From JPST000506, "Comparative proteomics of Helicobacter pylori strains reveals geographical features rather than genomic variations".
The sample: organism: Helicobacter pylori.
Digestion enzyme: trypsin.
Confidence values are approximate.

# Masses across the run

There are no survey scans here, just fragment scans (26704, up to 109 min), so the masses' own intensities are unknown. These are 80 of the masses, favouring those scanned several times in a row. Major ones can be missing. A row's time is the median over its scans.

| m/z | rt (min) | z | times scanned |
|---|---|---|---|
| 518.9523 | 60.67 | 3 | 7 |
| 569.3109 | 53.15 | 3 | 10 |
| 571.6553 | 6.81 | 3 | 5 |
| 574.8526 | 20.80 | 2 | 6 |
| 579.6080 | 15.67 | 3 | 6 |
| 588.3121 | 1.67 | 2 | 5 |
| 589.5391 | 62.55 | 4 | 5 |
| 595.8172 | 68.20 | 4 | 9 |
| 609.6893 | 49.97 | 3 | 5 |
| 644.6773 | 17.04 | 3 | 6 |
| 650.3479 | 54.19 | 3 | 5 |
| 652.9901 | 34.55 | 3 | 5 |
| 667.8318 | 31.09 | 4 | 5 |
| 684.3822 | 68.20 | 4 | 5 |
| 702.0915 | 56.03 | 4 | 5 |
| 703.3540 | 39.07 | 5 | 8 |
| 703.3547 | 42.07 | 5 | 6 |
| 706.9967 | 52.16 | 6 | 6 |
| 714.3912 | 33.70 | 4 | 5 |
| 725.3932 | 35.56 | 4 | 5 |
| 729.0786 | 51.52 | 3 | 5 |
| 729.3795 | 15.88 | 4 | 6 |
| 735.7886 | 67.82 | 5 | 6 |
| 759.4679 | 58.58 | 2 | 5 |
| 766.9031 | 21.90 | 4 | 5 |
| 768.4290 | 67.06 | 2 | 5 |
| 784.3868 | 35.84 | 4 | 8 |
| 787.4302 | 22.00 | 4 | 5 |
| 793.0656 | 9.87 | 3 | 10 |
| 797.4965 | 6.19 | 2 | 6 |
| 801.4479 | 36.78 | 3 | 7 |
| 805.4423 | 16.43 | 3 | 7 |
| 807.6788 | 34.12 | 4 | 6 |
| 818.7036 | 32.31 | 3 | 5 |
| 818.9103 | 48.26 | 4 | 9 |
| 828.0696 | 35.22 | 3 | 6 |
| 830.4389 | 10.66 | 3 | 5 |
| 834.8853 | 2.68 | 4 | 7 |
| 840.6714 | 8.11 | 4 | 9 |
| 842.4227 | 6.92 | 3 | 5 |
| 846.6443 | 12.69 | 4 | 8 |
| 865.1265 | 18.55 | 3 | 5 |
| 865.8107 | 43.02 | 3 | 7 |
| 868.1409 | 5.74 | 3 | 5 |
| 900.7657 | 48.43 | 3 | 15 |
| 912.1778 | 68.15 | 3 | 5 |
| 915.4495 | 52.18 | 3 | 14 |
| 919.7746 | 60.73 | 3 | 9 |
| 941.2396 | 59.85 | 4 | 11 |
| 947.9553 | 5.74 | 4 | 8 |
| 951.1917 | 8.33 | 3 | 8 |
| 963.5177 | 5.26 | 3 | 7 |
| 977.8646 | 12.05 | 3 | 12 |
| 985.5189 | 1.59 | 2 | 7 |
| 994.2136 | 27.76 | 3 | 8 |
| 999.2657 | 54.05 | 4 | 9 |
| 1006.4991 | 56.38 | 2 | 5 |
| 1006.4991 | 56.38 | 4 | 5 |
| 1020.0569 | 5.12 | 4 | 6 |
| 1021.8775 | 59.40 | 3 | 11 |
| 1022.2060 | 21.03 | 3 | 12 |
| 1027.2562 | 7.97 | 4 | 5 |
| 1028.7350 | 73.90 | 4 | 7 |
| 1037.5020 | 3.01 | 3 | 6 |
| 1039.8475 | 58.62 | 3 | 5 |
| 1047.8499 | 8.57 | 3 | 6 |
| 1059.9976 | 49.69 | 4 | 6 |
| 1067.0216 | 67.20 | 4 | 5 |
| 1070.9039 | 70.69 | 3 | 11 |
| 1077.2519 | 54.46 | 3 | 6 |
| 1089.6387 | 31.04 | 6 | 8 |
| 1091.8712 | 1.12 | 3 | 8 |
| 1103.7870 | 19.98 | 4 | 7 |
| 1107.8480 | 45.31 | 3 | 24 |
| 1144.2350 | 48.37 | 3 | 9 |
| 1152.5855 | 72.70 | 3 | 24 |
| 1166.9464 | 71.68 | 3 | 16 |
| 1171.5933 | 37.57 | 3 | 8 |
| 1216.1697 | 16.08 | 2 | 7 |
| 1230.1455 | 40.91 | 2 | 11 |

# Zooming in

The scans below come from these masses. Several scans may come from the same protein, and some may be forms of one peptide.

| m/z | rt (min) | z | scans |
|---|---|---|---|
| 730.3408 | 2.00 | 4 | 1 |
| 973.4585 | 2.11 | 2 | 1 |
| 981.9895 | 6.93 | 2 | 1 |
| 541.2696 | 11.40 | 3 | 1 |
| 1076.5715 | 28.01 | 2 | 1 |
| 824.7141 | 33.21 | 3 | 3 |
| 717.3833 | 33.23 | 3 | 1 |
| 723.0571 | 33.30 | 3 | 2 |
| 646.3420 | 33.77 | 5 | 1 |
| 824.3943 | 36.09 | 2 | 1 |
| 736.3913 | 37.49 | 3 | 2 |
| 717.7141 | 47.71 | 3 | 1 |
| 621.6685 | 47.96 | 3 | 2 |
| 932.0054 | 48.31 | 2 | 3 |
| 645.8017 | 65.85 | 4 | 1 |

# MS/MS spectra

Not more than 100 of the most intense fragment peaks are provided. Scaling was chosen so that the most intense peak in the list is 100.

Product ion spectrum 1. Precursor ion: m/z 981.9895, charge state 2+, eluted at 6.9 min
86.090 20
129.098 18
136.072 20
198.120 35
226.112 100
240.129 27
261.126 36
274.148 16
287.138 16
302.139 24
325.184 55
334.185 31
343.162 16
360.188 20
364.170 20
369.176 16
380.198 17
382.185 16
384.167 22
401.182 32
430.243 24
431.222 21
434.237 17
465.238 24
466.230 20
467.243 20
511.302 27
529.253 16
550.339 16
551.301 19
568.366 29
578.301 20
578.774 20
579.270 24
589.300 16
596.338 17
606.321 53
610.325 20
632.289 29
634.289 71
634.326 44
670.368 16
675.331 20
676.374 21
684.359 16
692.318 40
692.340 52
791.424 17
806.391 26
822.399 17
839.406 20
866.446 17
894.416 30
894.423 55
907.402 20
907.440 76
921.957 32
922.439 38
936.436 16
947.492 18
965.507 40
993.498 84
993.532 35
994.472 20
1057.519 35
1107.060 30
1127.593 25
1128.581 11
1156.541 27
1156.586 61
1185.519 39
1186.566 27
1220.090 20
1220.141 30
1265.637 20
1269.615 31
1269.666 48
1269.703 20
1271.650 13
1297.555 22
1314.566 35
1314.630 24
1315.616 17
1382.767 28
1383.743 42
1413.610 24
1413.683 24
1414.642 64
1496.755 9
Possible peptides:
1. GFMENIIQPPISDDKEK as its M+2 isotope: 0.45
2. NFM(ox)GNIIQPPISDDKEK as its M+1 isotope: 0.30
From: a variant or close relative of Cytotoxin associated protein A (cagA, A0A286P1A5), if the peptide is right
Fragment matches (top candidate):
mz,ion
634.289,y5+
466.230,y8++
1156.586,y10+
578.774,y10++
1269.666,y11+
1382.767,y12+
1496.755,y13+
692.318,b6+
1127.593,b10+
579.270,y10++ 13C
1128.581,b10+ 13C

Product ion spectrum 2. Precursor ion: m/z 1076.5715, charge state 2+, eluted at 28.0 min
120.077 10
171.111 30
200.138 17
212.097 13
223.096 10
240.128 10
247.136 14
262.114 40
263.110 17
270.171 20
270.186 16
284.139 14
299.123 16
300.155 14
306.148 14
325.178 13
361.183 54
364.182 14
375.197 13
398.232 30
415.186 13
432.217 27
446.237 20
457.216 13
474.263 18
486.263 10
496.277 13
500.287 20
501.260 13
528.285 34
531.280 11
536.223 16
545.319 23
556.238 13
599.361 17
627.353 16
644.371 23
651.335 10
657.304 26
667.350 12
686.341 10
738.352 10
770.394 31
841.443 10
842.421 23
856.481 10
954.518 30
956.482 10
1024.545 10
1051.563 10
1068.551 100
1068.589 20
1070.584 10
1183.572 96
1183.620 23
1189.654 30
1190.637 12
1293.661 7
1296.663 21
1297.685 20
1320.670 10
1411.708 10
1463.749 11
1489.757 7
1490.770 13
Possible peptides:
1. VAVFNLPNLN(deam)NLAITSYMR as its M+1 isotope: 0.90
From: a variant or close relative of Cytotoxin associated protein A (cagA, A0A286P1A5)
Fragment matches:
mz,ion
306.148,y2+
556.238,y4+
657.304,y5+
770.394,y6+
841.443,y7+
954.518,y8+
1068.551,y9+
1183.572,y10+
1296.663,y11+
171.111,b2+
270.186,b3+
531.280,b5+
644.371,b6+
1051.563,y9-NH3+
1489.757,y13-H2O+
1490.770,y13-NH3+
627.353,b6-NH3+
1293.661,b12-NH3+
361.183,VFN internal
375.197,FNL internal
667.350,PNLN(deam)NL internal
1297.685,y11+ 13C

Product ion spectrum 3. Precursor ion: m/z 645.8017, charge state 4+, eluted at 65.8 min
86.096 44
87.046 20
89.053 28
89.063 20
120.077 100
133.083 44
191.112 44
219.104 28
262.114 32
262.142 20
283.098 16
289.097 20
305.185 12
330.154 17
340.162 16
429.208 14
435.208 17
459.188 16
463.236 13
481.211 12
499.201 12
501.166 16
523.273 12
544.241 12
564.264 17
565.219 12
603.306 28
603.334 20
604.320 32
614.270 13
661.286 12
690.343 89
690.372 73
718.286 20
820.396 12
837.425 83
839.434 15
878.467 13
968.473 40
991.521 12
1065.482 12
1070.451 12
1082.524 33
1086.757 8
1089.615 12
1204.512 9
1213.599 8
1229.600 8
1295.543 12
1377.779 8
Possible peptides:
1. AFFDSNSNNALGLFNMFSGNAVSR: 0.90
From: Protein translocase subunit SecY (secY, O25879)
Fragment matches:
mz,ion
262.142,y2+
603.334,y6+
690.343,y7+
837.425,y8+
968.473,y9+
1082.524,y10+
1229.600,y11+
219.104,b2+
481.211,b4+
820.396,y8-NH3+
1065.482,y10-NH3+
191.112,a2+
86.096,imm L/I

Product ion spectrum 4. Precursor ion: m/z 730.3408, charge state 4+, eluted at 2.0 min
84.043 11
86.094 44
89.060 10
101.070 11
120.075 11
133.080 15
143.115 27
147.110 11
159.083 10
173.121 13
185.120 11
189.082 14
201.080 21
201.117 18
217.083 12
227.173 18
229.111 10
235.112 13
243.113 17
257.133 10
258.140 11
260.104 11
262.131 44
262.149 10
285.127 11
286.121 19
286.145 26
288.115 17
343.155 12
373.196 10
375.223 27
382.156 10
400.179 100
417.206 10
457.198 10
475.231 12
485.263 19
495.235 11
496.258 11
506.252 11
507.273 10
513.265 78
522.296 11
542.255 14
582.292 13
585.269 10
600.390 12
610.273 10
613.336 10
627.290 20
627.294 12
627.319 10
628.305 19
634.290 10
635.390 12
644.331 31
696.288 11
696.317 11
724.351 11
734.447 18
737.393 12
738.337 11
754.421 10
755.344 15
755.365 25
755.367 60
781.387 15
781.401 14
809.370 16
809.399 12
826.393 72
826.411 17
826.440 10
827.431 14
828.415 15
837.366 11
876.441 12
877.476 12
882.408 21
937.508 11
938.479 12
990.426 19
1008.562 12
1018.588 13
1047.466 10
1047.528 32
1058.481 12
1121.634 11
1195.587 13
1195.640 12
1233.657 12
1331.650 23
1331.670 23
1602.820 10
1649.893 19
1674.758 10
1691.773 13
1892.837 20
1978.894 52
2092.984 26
Possible peptides:
1. (cam)-IDNLNQAVSEAKTC(cam)HFGNLDQMIDK: 0.35
From: a variant or close relative of Cytotoxin associated protein A (cagA, A0A286P1A5), if the peptide is right
Fragment matches:
mz,ion
147.110,y1+
262.131,y2+
375.223,y3+
506.252,y4+
2092.984,y18+
286.145,b2+
400.179,b3+
513.265,b4+
627.319,b5+
755.367,b6+
826.411,b7+
582.292,y10-NH3++
496.258,b4-NH3+
610.273,b5-NH3+
738.337,b6-NH3+
809.370,b7-NH3+
1195.587,b11-NH3+
143.115,a1+
258.140,a2+
288.115,SEA internal
343.155,DNL internal
373.196,QMI internal
457.198,DNLN internal
84.043,imm E-H2O
86.094,imm L/I
101.070,imm Q

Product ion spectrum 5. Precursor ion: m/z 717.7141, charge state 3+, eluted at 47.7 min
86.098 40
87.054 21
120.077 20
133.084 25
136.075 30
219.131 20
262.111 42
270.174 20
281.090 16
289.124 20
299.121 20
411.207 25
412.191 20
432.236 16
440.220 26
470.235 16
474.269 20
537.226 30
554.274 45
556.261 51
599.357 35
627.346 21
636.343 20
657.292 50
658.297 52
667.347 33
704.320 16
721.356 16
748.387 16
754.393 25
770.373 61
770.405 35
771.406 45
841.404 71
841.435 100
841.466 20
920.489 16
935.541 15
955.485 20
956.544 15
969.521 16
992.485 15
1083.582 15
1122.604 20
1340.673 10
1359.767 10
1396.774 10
Possible peptides:
1. VAVFNLPN(deam)LNNLAITSYMR: 0.45
2. VAVFNLPNLN(deam)NLAITSYMR: 0.15
3. VAVFN(deam)LPNLNNLAITSYMR: 0.10
4. VAVFNLPNLNN(deam)LAITSYMR: 0.05
From: a variant or close relative of Cytotoxin associated protein A (cagA, A0A286P1A5), if the peptide is right
Fragment matches (top candidate):
mz,ion
556.261,y4+
657.292,y5+
770.373,y6+
841.435,y7+
754.393,y13++
270.174,b3+
969.521,b9+
1083.582,b10+
289.124,y2-NH3+
412.191,y7-H2O++
627.346,b6-NH3+
474.269,VFNL internal
86.098,imm L/I
87.054,imm N
120.077,imm F
136.075,imm Y

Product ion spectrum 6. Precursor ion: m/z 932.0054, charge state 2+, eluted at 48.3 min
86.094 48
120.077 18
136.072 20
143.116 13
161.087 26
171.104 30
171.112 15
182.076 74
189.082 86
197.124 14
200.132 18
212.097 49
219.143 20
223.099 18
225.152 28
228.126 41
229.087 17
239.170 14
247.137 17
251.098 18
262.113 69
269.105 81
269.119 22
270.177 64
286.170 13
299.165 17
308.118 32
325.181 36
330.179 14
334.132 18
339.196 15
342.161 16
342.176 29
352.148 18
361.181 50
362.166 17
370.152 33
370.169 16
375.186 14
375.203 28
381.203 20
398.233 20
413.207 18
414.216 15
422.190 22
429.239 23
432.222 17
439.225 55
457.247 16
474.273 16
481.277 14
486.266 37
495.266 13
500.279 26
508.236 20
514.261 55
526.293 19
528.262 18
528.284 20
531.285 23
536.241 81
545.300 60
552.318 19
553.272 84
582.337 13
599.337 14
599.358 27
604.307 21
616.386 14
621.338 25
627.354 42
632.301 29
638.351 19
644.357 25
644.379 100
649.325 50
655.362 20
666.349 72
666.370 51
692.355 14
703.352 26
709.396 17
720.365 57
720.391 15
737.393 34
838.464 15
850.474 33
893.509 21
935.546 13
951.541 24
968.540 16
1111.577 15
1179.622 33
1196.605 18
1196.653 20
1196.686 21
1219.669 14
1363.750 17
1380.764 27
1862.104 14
Possible peptides:
1. VAVFNLPNLNNLAITSY: 0.99
From: Cytotoxin associated protein A (cagA, A0A286P1A5)
Fragment matches:
mz,ion
182.076,y1+
269.119,y2+
370.152,y3+
1219.669,y11+
171.112,b2+
270.177,b3+
531.285,b5+
644.379,b6+
968.540,b9+
1196.653,b11+
1380.764,b13+
251.098,y2-H2O+
352.148,y3-H2O+
649.325,y6-H2O+
514.261,b5-NH3+
627.354,b6-NH3+
838.464,b8-NH3+
951.541,b9-NH3+
1179.622,b11-NH3+
1363.750,b13-NH3+
143.116,a2+
616.386,a6+
286.170,AIT internal
299.165,NLA internal
325.181,NLP internal
342.176,NLN internal
361.181,VFN internal
375.203,FNL internal
413.207,NNLA internal
432.222,AVFN internal
439.225,NLPN internal
474.273,VFNL internal
553.272,PNLNN internal
666.349,PNLNNL internal
86.094,imm L/I
120.077,imm F

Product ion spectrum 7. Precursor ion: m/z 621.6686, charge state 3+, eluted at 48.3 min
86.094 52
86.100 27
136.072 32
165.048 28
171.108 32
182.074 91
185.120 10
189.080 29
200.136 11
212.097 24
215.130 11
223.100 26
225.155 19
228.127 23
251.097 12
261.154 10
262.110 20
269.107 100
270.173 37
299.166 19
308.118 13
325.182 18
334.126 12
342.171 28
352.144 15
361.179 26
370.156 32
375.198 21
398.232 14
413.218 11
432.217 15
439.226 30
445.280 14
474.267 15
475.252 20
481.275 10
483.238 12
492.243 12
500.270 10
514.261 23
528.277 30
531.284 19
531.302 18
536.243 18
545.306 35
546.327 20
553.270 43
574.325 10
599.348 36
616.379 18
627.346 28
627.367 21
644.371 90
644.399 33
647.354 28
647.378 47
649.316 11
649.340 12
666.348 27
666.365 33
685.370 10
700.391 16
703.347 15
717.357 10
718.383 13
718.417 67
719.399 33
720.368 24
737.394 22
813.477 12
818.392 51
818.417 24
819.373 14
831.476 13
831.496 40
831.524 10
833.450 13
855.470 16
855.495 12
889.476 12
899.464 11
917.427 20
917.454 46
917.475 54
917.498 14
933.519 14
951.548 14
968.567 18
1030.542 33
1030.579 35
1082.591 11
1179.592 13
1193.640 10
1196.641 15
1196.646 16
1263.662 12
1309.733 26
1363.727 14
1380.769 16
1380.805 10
The same neutral mass as scan 6, in a different charge state and at about the same time. Shared peaks include that scan's b2+, b3+, b5+, b6+, b11+, b13+, y1+ and y3+.
Possible peptides:
1. VAVFNLPNLNNLAITSY: 0.99
From: Cytotoxin associated protein A (cagA, A0A286P1A5)
Fragment matches:
mz,ion
182.074,y1+
269.107,y2+
370.156,y3+
483.238,y4+
171.108,b2+
270.173,b3+
531.284,b5+
644.371,b6+
855.470,b8+
968.567,b9+
1082.591,b10+
1196.641,b11+
1309.733,b12+
1380.769,b13+
251.097,y2-H2O+
352.144,y3-H2O+
649.340,y6-H2O+
514.261,b5-NH3+
627.346,b6-NH3+
951.548,b9-NH3+
1179.592,b11-NH3+
1363.727,b13-NH3+
616.379,a6+
299.166,NLA internal
325.182,NLP internal
342.171,NLN internal
361.179,VFN internal
375.198,FNL internal
432.217,AVFN internal
439.226,NLPN internal
474.267,VFNL internal
553.270,PNLNN internal
666.348,PNLNNL internal
86.094,imm L/I
136.072,imm Y

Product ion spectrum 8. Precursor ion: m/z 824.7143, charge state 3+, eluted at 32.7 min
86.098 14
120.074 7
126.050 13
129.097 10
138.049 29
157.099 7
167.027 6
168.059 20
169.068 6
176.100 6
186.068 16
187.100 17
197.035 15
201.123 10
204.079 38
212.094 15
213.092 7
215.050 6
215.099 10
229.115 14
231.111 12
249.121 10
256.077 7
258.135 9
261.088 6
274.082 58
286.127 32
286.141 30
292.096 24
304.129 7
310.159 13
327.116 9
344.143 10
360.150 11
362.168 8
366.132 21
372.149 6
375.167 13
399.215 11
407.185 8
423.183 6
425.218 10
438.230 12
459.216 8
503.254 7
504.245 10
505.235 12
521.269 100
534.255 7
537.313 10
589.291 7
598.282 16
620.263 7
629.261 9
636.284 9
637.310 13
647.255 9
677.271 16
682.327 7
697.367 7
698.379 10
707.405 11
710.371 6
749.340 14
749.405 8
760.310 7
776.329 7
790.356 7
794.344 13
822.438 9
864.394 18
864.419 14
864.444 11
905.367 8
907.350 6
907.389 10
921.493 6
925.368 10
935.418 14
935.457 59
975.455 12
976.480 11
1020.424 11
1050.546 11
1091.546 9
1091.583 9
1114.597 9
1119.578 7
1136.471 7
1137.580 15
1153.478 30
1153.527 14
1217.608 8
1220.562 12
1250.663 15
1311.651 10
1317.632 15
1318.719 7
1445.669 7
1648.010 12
Possible peptides:
1. FTLGDMEMLDVEGVADIDPNYK: 0.50
2. FTLGDMEMLDVEGVADLDPNYK: 0.50
From: a variant or close relative of Cytotoxin associated protein A (cagA, A0A286P1A5)
Fragment matches (top candidate):
mz,ion
521.269,y4+
636.284,y5+
749.405,y6+
864.419,y7+
935.457,y8+
1091.546,y10+
1220.562,y11+
249.121,b2+
534.255,b5+
794.344,b7+
925.368,b8+
1153.478,b10+
407.185,y3-NH3+
503.254,y4-H2O+
504.245,y4-NH3+
459.216,y8-H2O++
231.111,b2-H2O+
776.329,b7-H2O+
907.350,b8-H2O+
1020.424,b9-H2O+
344.143,DVE internal
375.167,PNY internal
86.098,imm L/I
Probable co-eluting peptide: DVAILSEVDGIVSFGK, charge 2, m/z 824.94; its peaks: b2+ 215.099, b3+ 286.141, y4+ 438.230, y7+ 707.405, y8+ 822.438, y9+ 921.493, y10+ 1050.546, y11+ 1137.580, y12+ 1250.663

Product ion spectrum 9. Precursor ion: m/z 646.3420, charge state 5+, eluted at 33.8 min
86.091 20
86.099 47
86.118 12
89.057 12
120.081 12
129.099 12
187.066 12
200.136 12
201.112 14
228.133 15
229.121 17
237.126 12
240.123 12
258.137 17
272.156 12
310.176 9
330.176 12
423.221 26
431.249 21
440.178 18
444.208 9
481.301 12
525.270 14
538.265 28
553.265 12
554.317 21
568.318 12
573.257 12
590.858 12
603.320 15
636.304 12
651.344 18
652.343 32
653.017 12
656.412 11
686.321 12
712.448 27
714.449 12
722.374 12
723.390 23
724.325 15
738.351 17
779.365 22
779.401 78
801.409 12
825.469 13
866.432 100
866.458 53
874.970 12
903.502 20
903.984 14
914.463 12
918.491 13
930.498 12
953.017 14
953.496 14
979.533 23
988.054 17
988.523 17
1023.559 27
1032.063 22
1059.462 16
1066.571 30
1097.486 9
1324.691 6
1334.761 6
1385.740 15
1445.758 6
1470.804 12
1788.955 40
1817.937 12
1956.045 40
Possible peptides:
1. QVDGGLKPVFALGHSLGEVSAVSLSGALDFEK: 0.90
From: Malonyl CoA-acyl carrier protein transacylase (fabD, A0ABD6HIH2) (or a close relative)
Fragment matches:
mz,ion
423.221,y3+
538.265,y4+
651.344,y5+
722.374,y6+
779.401,y7+
866.432,y8+
979.533,y9+
1066.571,y10+
228.133,b2+
903.502,b18++
953.017,b19++
1032.063,b21++
258.137,y2-H2O+
525.270,y10-NH3++
440.178,b5-NH3+
553.265,b6-NH3+
1023.559,b10-H2O+
1788.955,b18-NH3+
988.054,b20-NH3++
200.136,a2+
229.121,EV internal
86.099,imm L/I
120.081,imm F

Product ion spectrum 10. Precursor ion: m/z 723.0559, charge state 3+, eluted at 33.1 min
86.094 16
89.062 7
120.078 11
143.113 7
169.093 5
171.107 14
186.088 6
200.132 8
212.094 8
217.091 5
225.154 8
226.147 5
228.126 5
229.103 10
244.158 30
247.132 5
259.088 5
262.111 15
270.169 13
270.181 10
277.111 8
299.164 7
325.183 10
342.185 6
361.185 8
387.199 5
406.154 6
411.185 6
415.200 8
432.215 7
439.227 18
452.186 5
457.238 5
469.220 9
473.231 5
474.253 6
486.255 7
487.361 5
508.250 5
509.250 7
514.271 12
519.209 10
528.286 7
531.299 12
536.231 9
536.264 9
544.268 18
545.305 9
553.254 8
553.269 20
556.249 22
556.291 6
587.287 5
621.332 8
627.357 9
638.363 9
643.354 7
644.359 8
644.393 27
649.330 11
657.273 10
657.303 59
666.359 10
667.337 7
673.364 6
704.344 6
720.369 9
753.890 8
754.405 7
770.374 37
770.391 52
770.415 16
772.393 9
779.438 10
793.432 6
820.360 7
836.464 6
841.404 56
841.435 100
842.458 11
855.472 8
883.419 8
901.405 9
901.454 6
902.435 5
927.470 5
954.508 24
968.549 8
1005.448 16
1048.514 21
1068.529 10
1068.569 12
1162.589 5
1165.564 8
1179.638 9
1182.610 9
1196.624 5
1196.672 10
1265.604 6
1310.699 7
Possible peptides:
1. VAVFNLP(ox)NLNNLAITSYMR as its M+1 isotope: 0.50
From: a variant or close relative of Cytotoxin associated protein A (cagA, A0A286P1A5), if the peptide is right
Fragment matches:
mz,ion
469.220,y3+
556.249,y4+
657.303,y5+
770.391,y6+
841.435,y7+
954.508,y8+
1068.569,y9+
1182.610,y10+
171.107,b2+
270.181,b3+
531.299,b5+
644.393,b6+
452.186,y3-NH3+
1165.564,y10-NH3+
514.271,b5-NH3+
627.357,b6-NH3+
143.113,a2+
361.185,VFN internal
86.094,imm L/I
120.078,imm F

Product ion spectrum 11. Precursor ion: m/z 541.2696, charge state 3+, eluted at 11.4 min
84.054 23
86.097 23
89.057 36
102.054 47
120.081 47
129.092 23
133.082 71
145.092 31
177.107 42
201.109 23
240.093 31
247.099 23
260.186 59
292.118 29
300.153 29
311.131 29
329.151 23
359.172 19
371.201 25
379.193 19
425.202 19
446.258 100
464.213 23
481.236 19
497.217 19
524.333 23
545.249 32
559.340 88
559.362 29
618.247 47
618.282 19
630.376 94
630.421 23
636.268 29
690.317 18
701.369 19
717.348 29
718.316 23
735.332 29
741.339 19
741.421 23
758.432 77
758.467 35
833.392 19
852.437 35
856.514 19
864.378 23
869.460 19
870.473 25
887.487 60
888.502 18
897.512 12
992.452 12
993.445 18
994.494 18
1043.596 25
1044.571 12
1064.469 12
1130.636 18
Possible peptides:
1. ATGDFSGVEQALADLK: 0.99
From: a variant or close relative of Cytotoxin associated protein A (cagA, A0A286P1A5)
Fragment matches:
mz,ion
446.258,y4+
559.340,y5+
630.376,y6+
758.432,y7+
887.487,y8+
1043.596,y10+
1130.636,y11+
636.268,b7+
735.332,b8+
864.378,b9+
992.452,b10+
741.421,y7-NH3+
371.201,y7-NH3++
869.460,y8-H2O+
870.473,y8-NH3+
618.247,b7-H2O+
717.348,b8-H2O+
145.092,a2+
300.153,LAD internal
311.131,EQA-H2O internal
329.151,EQA internal
86.097,imm L/I
102.054,imm E
120.081,imm F
888.502,y8+ 13C

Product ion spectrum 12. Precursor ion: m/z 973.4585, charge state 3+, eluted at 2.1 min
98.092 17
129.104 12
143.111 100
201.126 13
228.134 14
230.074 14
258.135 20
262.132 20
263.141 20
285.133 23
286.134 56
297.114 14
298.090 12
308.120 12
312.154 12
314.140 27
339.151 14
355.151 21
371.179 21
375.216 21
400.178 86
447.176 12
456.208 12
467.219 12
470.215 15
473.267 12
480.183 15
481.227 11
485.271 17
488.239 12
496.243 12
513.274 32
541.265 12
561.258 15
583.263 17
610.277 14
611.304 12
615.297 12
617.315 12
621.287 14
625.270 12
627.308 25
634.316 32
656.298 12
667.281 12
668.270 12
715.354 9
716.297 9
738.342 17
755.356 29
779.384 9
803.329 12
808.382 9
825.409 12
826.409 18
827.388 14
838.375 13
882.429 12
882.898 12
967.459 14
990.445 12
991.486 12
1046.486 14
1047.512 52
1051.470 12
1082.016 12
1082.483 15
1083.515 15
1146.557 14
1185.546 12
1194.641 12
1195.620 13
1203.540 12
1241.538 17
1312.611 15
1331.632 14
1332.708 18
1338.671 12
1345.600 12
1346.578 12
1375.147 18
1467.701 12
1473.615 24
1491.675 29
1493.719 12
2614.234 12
Possible peptides:
1. (cam)-IDNLNQAVSEAKTC(cam)HFGNLDQMIDK: 0.35
From: a variant or close relative of Cytotoxin associated protein A (cagA, A0A286P1A5), if the peptide is right
Fragment matches:
mz,ion
262.132,y2+
375.216,y3+
634.316,y5+
1082.483,y19++
1146.557,y20++
1203.540,y21++
286.134,b2+
400.178,b3+
513.274,b4+
627.308,b5+
755.356,b6+
826.409,b7+
129.104,y1-H2O+
488.239,y4-H2O+
617.315,y5-NH3+
496.243,b4-NH3+
610.277,b5-NH3+
738.342,b6-NH3+
808.382,b7-H2O+
143.111,a1+
258.135,a2+
485.271,a4+
967.459,prec-H2O+++
314.140,NQA internal

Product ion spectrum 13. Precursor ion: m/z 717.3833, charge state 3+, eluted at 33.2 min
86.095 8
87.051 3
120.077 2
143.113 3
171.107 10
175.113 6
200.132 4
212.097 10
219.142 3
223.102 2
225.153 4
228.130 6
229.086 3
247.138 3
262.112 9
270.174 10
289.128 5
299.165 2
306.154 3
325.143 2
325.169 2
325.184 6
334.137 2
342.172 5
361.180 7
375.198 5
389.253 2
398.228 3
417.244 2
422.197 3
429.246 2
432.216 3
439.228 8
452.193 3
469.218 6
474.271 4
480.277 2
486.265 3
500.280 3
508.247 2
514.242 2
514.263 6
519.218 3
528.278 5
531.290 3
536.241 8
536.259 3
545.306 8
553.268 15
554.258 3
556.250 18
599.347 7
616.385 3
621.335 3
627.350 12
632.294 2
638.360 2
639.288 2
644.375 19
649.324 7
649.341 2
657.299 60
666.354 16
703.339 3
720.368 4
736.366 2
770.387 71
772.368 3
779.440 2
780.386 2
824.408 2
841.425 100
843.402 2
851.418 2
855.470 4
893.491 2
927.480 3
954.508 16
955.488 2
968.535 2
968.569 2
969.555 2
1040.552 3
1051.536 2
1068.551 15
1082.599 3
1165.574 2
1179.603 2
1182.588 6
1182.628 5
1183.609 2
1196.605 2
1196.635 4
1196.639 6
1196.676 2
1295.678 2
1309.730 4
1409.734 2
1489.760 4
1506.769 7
Relative to scan 6, this peptide measures about 287.13 Da heavier. The peaks in common include scan 6's b2+, b3+, b5+, b6+ and b11+. Shifted by that mass: that scan's y1+ to 469.218 (y3+ here), y2+ to 556.250 (y4+ here), y3+ to 657.299 (y5+ here), y11+ to 1506.769 (y13+ here).
Possible peptides:
1. VAVFNLPNLNNLAITSYMR: 0.99
From: a variant or close relative of Cytotoxin associated protein A (cagA, A0A286P1A5)
Fragment matches:
mz,ion
175.113,y1+
306.154,y2+
469.218,y3+
556.250,y4+
657.299,y5+
770.387,y6+
841.425,y7+
954.508,y8+
1068.551,y9+
1182.588,y10+
1295.678,y11+
1409.734,y12+
1506.769,y13+
171.107,b2+
270.174,b3+
417.244,b4+
531.290,b5+
644.375,b6+
855.470,b8+
968.569,b9+
1082.599,b10+
1196.639,b11+
1309.730,b12+
289.128,y2-NH3+
452.193,y3-NH3+
639.288,y5-H2O+
824.408,y7-NH3+
1051.536,y9-NH3+
1165.574,y10-NH3+
1489.760,y13-NH3+
514.263,b5-NH3+
627.350,b6-NH3+
1179.603,b11-NH3+
143.113,a2+
389.253,a4+
616.385,a6+
228.130,NL internal
299.165,NLA internal
325.184,NLP internal
342.172,NLN internal
375.198,FNL internal
432.216,AVFN internal
439.228,NLPN internal
474.271,VFNL internal
553.268,PNLNN internal
666.354,PNLNNL internal
86.095,imm L/I
1183.609,y10+ 13C

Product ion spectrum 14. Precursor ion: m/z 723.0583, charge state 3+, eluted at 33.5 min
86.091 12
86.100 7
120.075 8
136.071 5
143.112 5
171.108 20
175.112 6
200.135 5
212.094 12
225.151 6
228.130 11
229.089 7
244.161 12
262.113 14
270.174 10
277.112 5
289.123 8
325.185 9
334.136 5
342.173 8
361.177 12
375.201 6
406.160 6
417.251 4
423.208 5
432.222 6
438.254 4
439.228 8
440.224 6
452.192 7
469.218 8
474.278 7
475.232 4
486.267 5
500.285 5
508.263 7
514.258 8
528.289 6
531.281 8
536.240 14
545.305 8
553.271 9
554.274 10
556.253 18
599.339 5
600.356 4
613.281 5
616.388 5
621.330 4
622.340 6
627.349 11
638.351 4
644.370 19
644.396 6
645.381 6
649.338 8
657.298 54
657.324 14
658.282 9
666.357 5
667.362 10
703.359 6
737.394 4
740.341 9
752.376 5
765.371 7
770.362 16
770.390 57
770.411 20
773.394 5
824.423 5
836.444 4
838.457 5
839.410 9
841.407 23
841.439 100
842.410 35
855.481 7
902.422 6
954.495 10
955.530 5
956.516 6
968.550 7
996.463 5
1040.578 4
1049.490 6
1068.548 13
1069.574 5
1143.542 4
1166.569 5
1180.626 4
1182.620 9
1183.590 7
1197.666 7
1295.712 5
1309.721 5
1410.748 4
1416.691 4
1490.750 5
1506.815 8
Possible peptides:
1. VAVFNLP(ox)NLNNLAITSYMR as its M+1 isotope: 0.75
From: a variant or close relative of Cytotoxin associated protein A (cagA, A0A286P1A5), if the peptide is right
Fragment matches:
mz,ion
175.112,y1+
469.218,y3+
556.253,y4+
657.298,y5+
770.390,y6+
841.439,y7+
954.495,y8+
1068.548,y9+
1182.620,y10+
1295.712,y11+
171.108,b2+
270.174,b3+
417.251,b4+
531.281,b5+
644.370,b6+
289.123,y2-NH3+
452.192,y3-NH3+
752.376,y6-H2O+
824.423,y7-NH3+
514.258,b5-NH3+
627.349,b6-NH3+
143.112,a2+
342.173,NLN internal
375.201,FNL internal
432.222,AVFN internal
645.381,b6+ 13C

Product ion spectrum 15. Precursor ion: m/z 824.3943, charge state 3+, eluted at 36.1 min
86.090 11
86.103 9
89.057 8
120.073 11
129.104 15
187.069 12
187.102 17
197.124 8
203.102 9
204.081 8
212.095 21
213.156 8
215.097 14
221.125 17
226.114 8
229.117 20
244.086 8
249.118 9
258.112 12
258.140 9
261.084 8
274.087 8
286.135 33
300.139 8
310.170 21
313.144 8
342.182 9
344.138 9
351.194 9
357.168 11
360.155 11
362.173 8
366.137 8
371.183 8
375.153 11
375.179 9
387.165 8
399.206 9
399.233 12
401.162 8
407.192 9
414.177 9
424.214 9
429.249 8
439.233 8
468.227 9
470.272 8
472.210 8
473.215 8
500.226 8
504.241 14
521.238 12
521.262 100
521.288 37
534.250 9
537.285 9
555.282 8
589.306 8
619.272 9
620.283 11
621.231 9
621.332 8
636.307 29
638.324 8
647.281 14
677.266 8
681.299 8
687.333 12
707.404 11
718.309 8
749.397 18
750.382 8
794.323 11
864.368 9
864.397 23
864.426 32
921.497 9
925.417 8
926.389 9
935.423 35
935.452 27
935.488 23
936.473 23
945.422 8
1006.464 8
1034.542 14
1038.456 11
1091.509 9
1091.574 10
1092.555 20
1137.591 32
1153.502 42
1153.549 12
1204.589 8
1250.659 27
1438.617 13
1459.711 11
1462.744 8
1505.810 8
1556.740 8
Possible peptides:
1. FTLGDM(ox)ELLDVEGVADIDPNYK as its M+1 isotope: 0.90
Fragment matches:
mz,ion
310.170,y2+
424.214,y3+
521.262,y4+
636.307,y5+
749.397,y6+
375.179,y6++
864.397,y7+
935.452,y8+
468.227,y8++
1034.542,y9+
1091.509,y10+
249.118,b2+
534.250,b5+
681.299,b6+
129.104,y1-H2O+
407.192,y3-NH3+
504.241,y4-NH3+
619.272,y5-NH3+
537.285,y10-H2O++
1153.549,y21-NH3++
221.125,a2+
286.135,LGD internal
344.138,DVE internal
357.168,EGVA internal
401.162,DVEG internal
620.283,y5-NH3+ 13C

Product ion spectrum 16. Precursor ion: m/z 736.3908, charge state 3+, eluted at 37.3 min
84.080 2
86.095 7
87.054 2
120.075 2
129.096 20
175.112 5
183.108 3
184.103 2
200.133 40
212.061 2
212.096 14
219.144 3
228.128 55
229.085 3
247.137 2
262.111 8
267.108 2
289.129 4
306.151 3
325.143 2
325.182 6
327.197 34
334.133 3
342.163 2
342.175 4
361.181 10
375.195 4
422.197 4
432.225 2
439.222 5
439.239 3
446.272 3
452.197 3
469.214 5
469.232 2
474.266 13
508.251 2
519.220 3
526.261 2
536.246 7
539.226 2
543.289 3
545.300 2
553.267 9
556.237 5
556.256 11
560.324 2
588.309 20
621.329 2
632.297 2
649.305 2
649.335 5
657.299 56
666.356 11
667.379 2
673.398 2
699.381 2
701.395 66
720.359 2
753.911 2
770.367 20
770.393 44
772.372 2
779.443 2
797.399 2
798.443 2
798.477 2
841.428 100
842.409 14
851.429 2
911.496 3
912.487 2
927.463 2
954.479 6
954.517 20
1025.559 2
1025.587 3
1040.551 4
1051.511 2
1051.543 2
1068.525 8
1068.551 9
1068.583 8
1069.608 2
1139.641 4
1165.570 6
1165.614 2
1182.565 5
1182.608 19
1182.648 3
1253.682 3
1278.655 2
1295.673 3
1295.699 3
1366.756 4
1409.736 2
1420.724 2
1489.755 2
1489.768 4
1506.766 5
Compared with scan 13, the neutral mass is about 57.02 Da heavier. Recurring here: that scan's y6+, y7+, y8+, y9+, y10+, y11+, y12+ and y13+. Moved by the same mass: that scan's b2+ to 228.128, b3+ to 327.197, b4+ to 474.266, b5+ to 588.309, b6+ to 701.395.
Possible peptides:
1. (cam)-VAVFNLPNLNNLAITSYMR: 0.75
From: a variant or close relative of Cytotoxin associated protein A (cagA, A0A286P1A5), if the peptide is right
Fragment matches:
mz,ion
175.112,y1+
306.151,y2+
469.214,y3+
556.256,y4+
657.299,y5+
770.393,y6+
841.428,y7+
954.517,y8+
1068.551,y9+
1182.608,y10+
1295.673,y11+
1409.736,y12+
1506.766,y13+
753.911,y13++
228.128,b2+
327.197,b3+
474.266,b4+
588.309,b5+
701.395,b6+
798.443,b7+
912.487,b8+
1025.587,b9+
1139.641,b10+
1253.682,b11+
1366.756,b12+
289.129,y2-NH3+
452.197,y3-NH3+
539.226,y4-NH3+
469.232,y8-NH3++
1051.511,y9-NH3+
526.261,y9-NH3++
1165.570,y10-NH3+
1278.655,y11-NH3+
1489.755,y13-NH3+
1420.724,b13-NH3+
200.133,a2+
446.272,a4+
560.324,a5+
673.398,a6+
325.182,NLP internal
342.175,NLN internal
361.181,VFN internal
375.195,FNL internal
432.225,AVFN internal
439.222,NLPN internal
553.267,PNLNN internal
666.356,PNLNNL internal
86.095,imm L/I
87.054,imm N

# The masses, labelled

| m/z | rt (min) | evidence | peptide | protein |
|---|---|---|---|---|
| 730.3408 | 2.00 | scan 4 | (cam)-IDNLNQAVSEAKTC(cam)HFGNLDQMIDK (only a guess) | a variant or close relative of cagA, if the peptide is right |
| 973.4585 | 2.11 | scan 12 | (cam)-IDNLNQAVSEAKTC(cam)HFGNLDQMIDK (only a guess) | a variant or close relative of cagA, if the peptide is right |
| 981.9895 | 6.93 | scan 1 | GFMENIIQPPISDDKEK as its M+2 isotope (only a guess) | a variant or close relative of cagA, if the peptide is right |
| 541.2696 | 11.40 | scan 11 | ATGDFSGVEQALADLK | a variant or close relative of cagA |
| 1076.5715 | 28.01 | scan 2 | VAVFNLPNLN(deam)NLAITSYMR as its M+1 isotope | a variant or close relative of cagA |
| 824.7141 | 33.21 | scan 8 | FTLGDMEMLDVEGVADIDPNYK (I or L uncertain) | a variant or close relative of cagA |
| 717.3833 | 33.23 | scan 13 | VAVFNLPNLNNLAITSYMR | a variant or close relative of cagA |
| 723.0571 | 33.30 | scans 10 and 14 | VAVFNLP(ox)NLNNLAITSYMR as its M+1 isotope (uncertain) | a variant or close relative of cagA, if the peptide is right |
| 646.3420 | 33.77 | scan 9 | QVDGGLKPVFALGHSLGEVSAVSLSGALDFEK | fabD (or a close relative) |
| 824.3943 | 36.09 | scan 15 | FTLGDM(ox)ELLDVEGVADIDPNYK as its M+1 isotope | - |
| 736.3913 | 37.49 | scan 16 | (cam)-VAVFNLPNLNNLAITSYMR (uncertain) | a variant or close relative of cagA, if the peptide is right |
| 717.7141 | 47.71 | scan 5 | VAVFNLPN(deam)LNNLAITSYMR (only a guess) | a variant or close relative of cagA, if the peptide is right |
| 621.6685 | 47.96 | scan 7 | VAVFNLPNLNNLAITSY | cagA |
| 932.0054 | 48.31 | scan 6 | VAVFNLPNLNNLAITSY | cagA |
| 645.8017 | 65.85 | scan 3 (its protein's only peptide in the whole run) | AFFDSNSNNALGLFNMFSGNAVSR | secY (rests on one peptide) |

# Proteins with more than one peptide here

- Scans 2, 6, 7, 8, 11 and 13: 4 peptides of Cytotoxin associated protein A (cagA, A0A286P1A5) or of its close relatives. Scans 1, 4, 5, 10, 12, 14 and 16 may belong here too.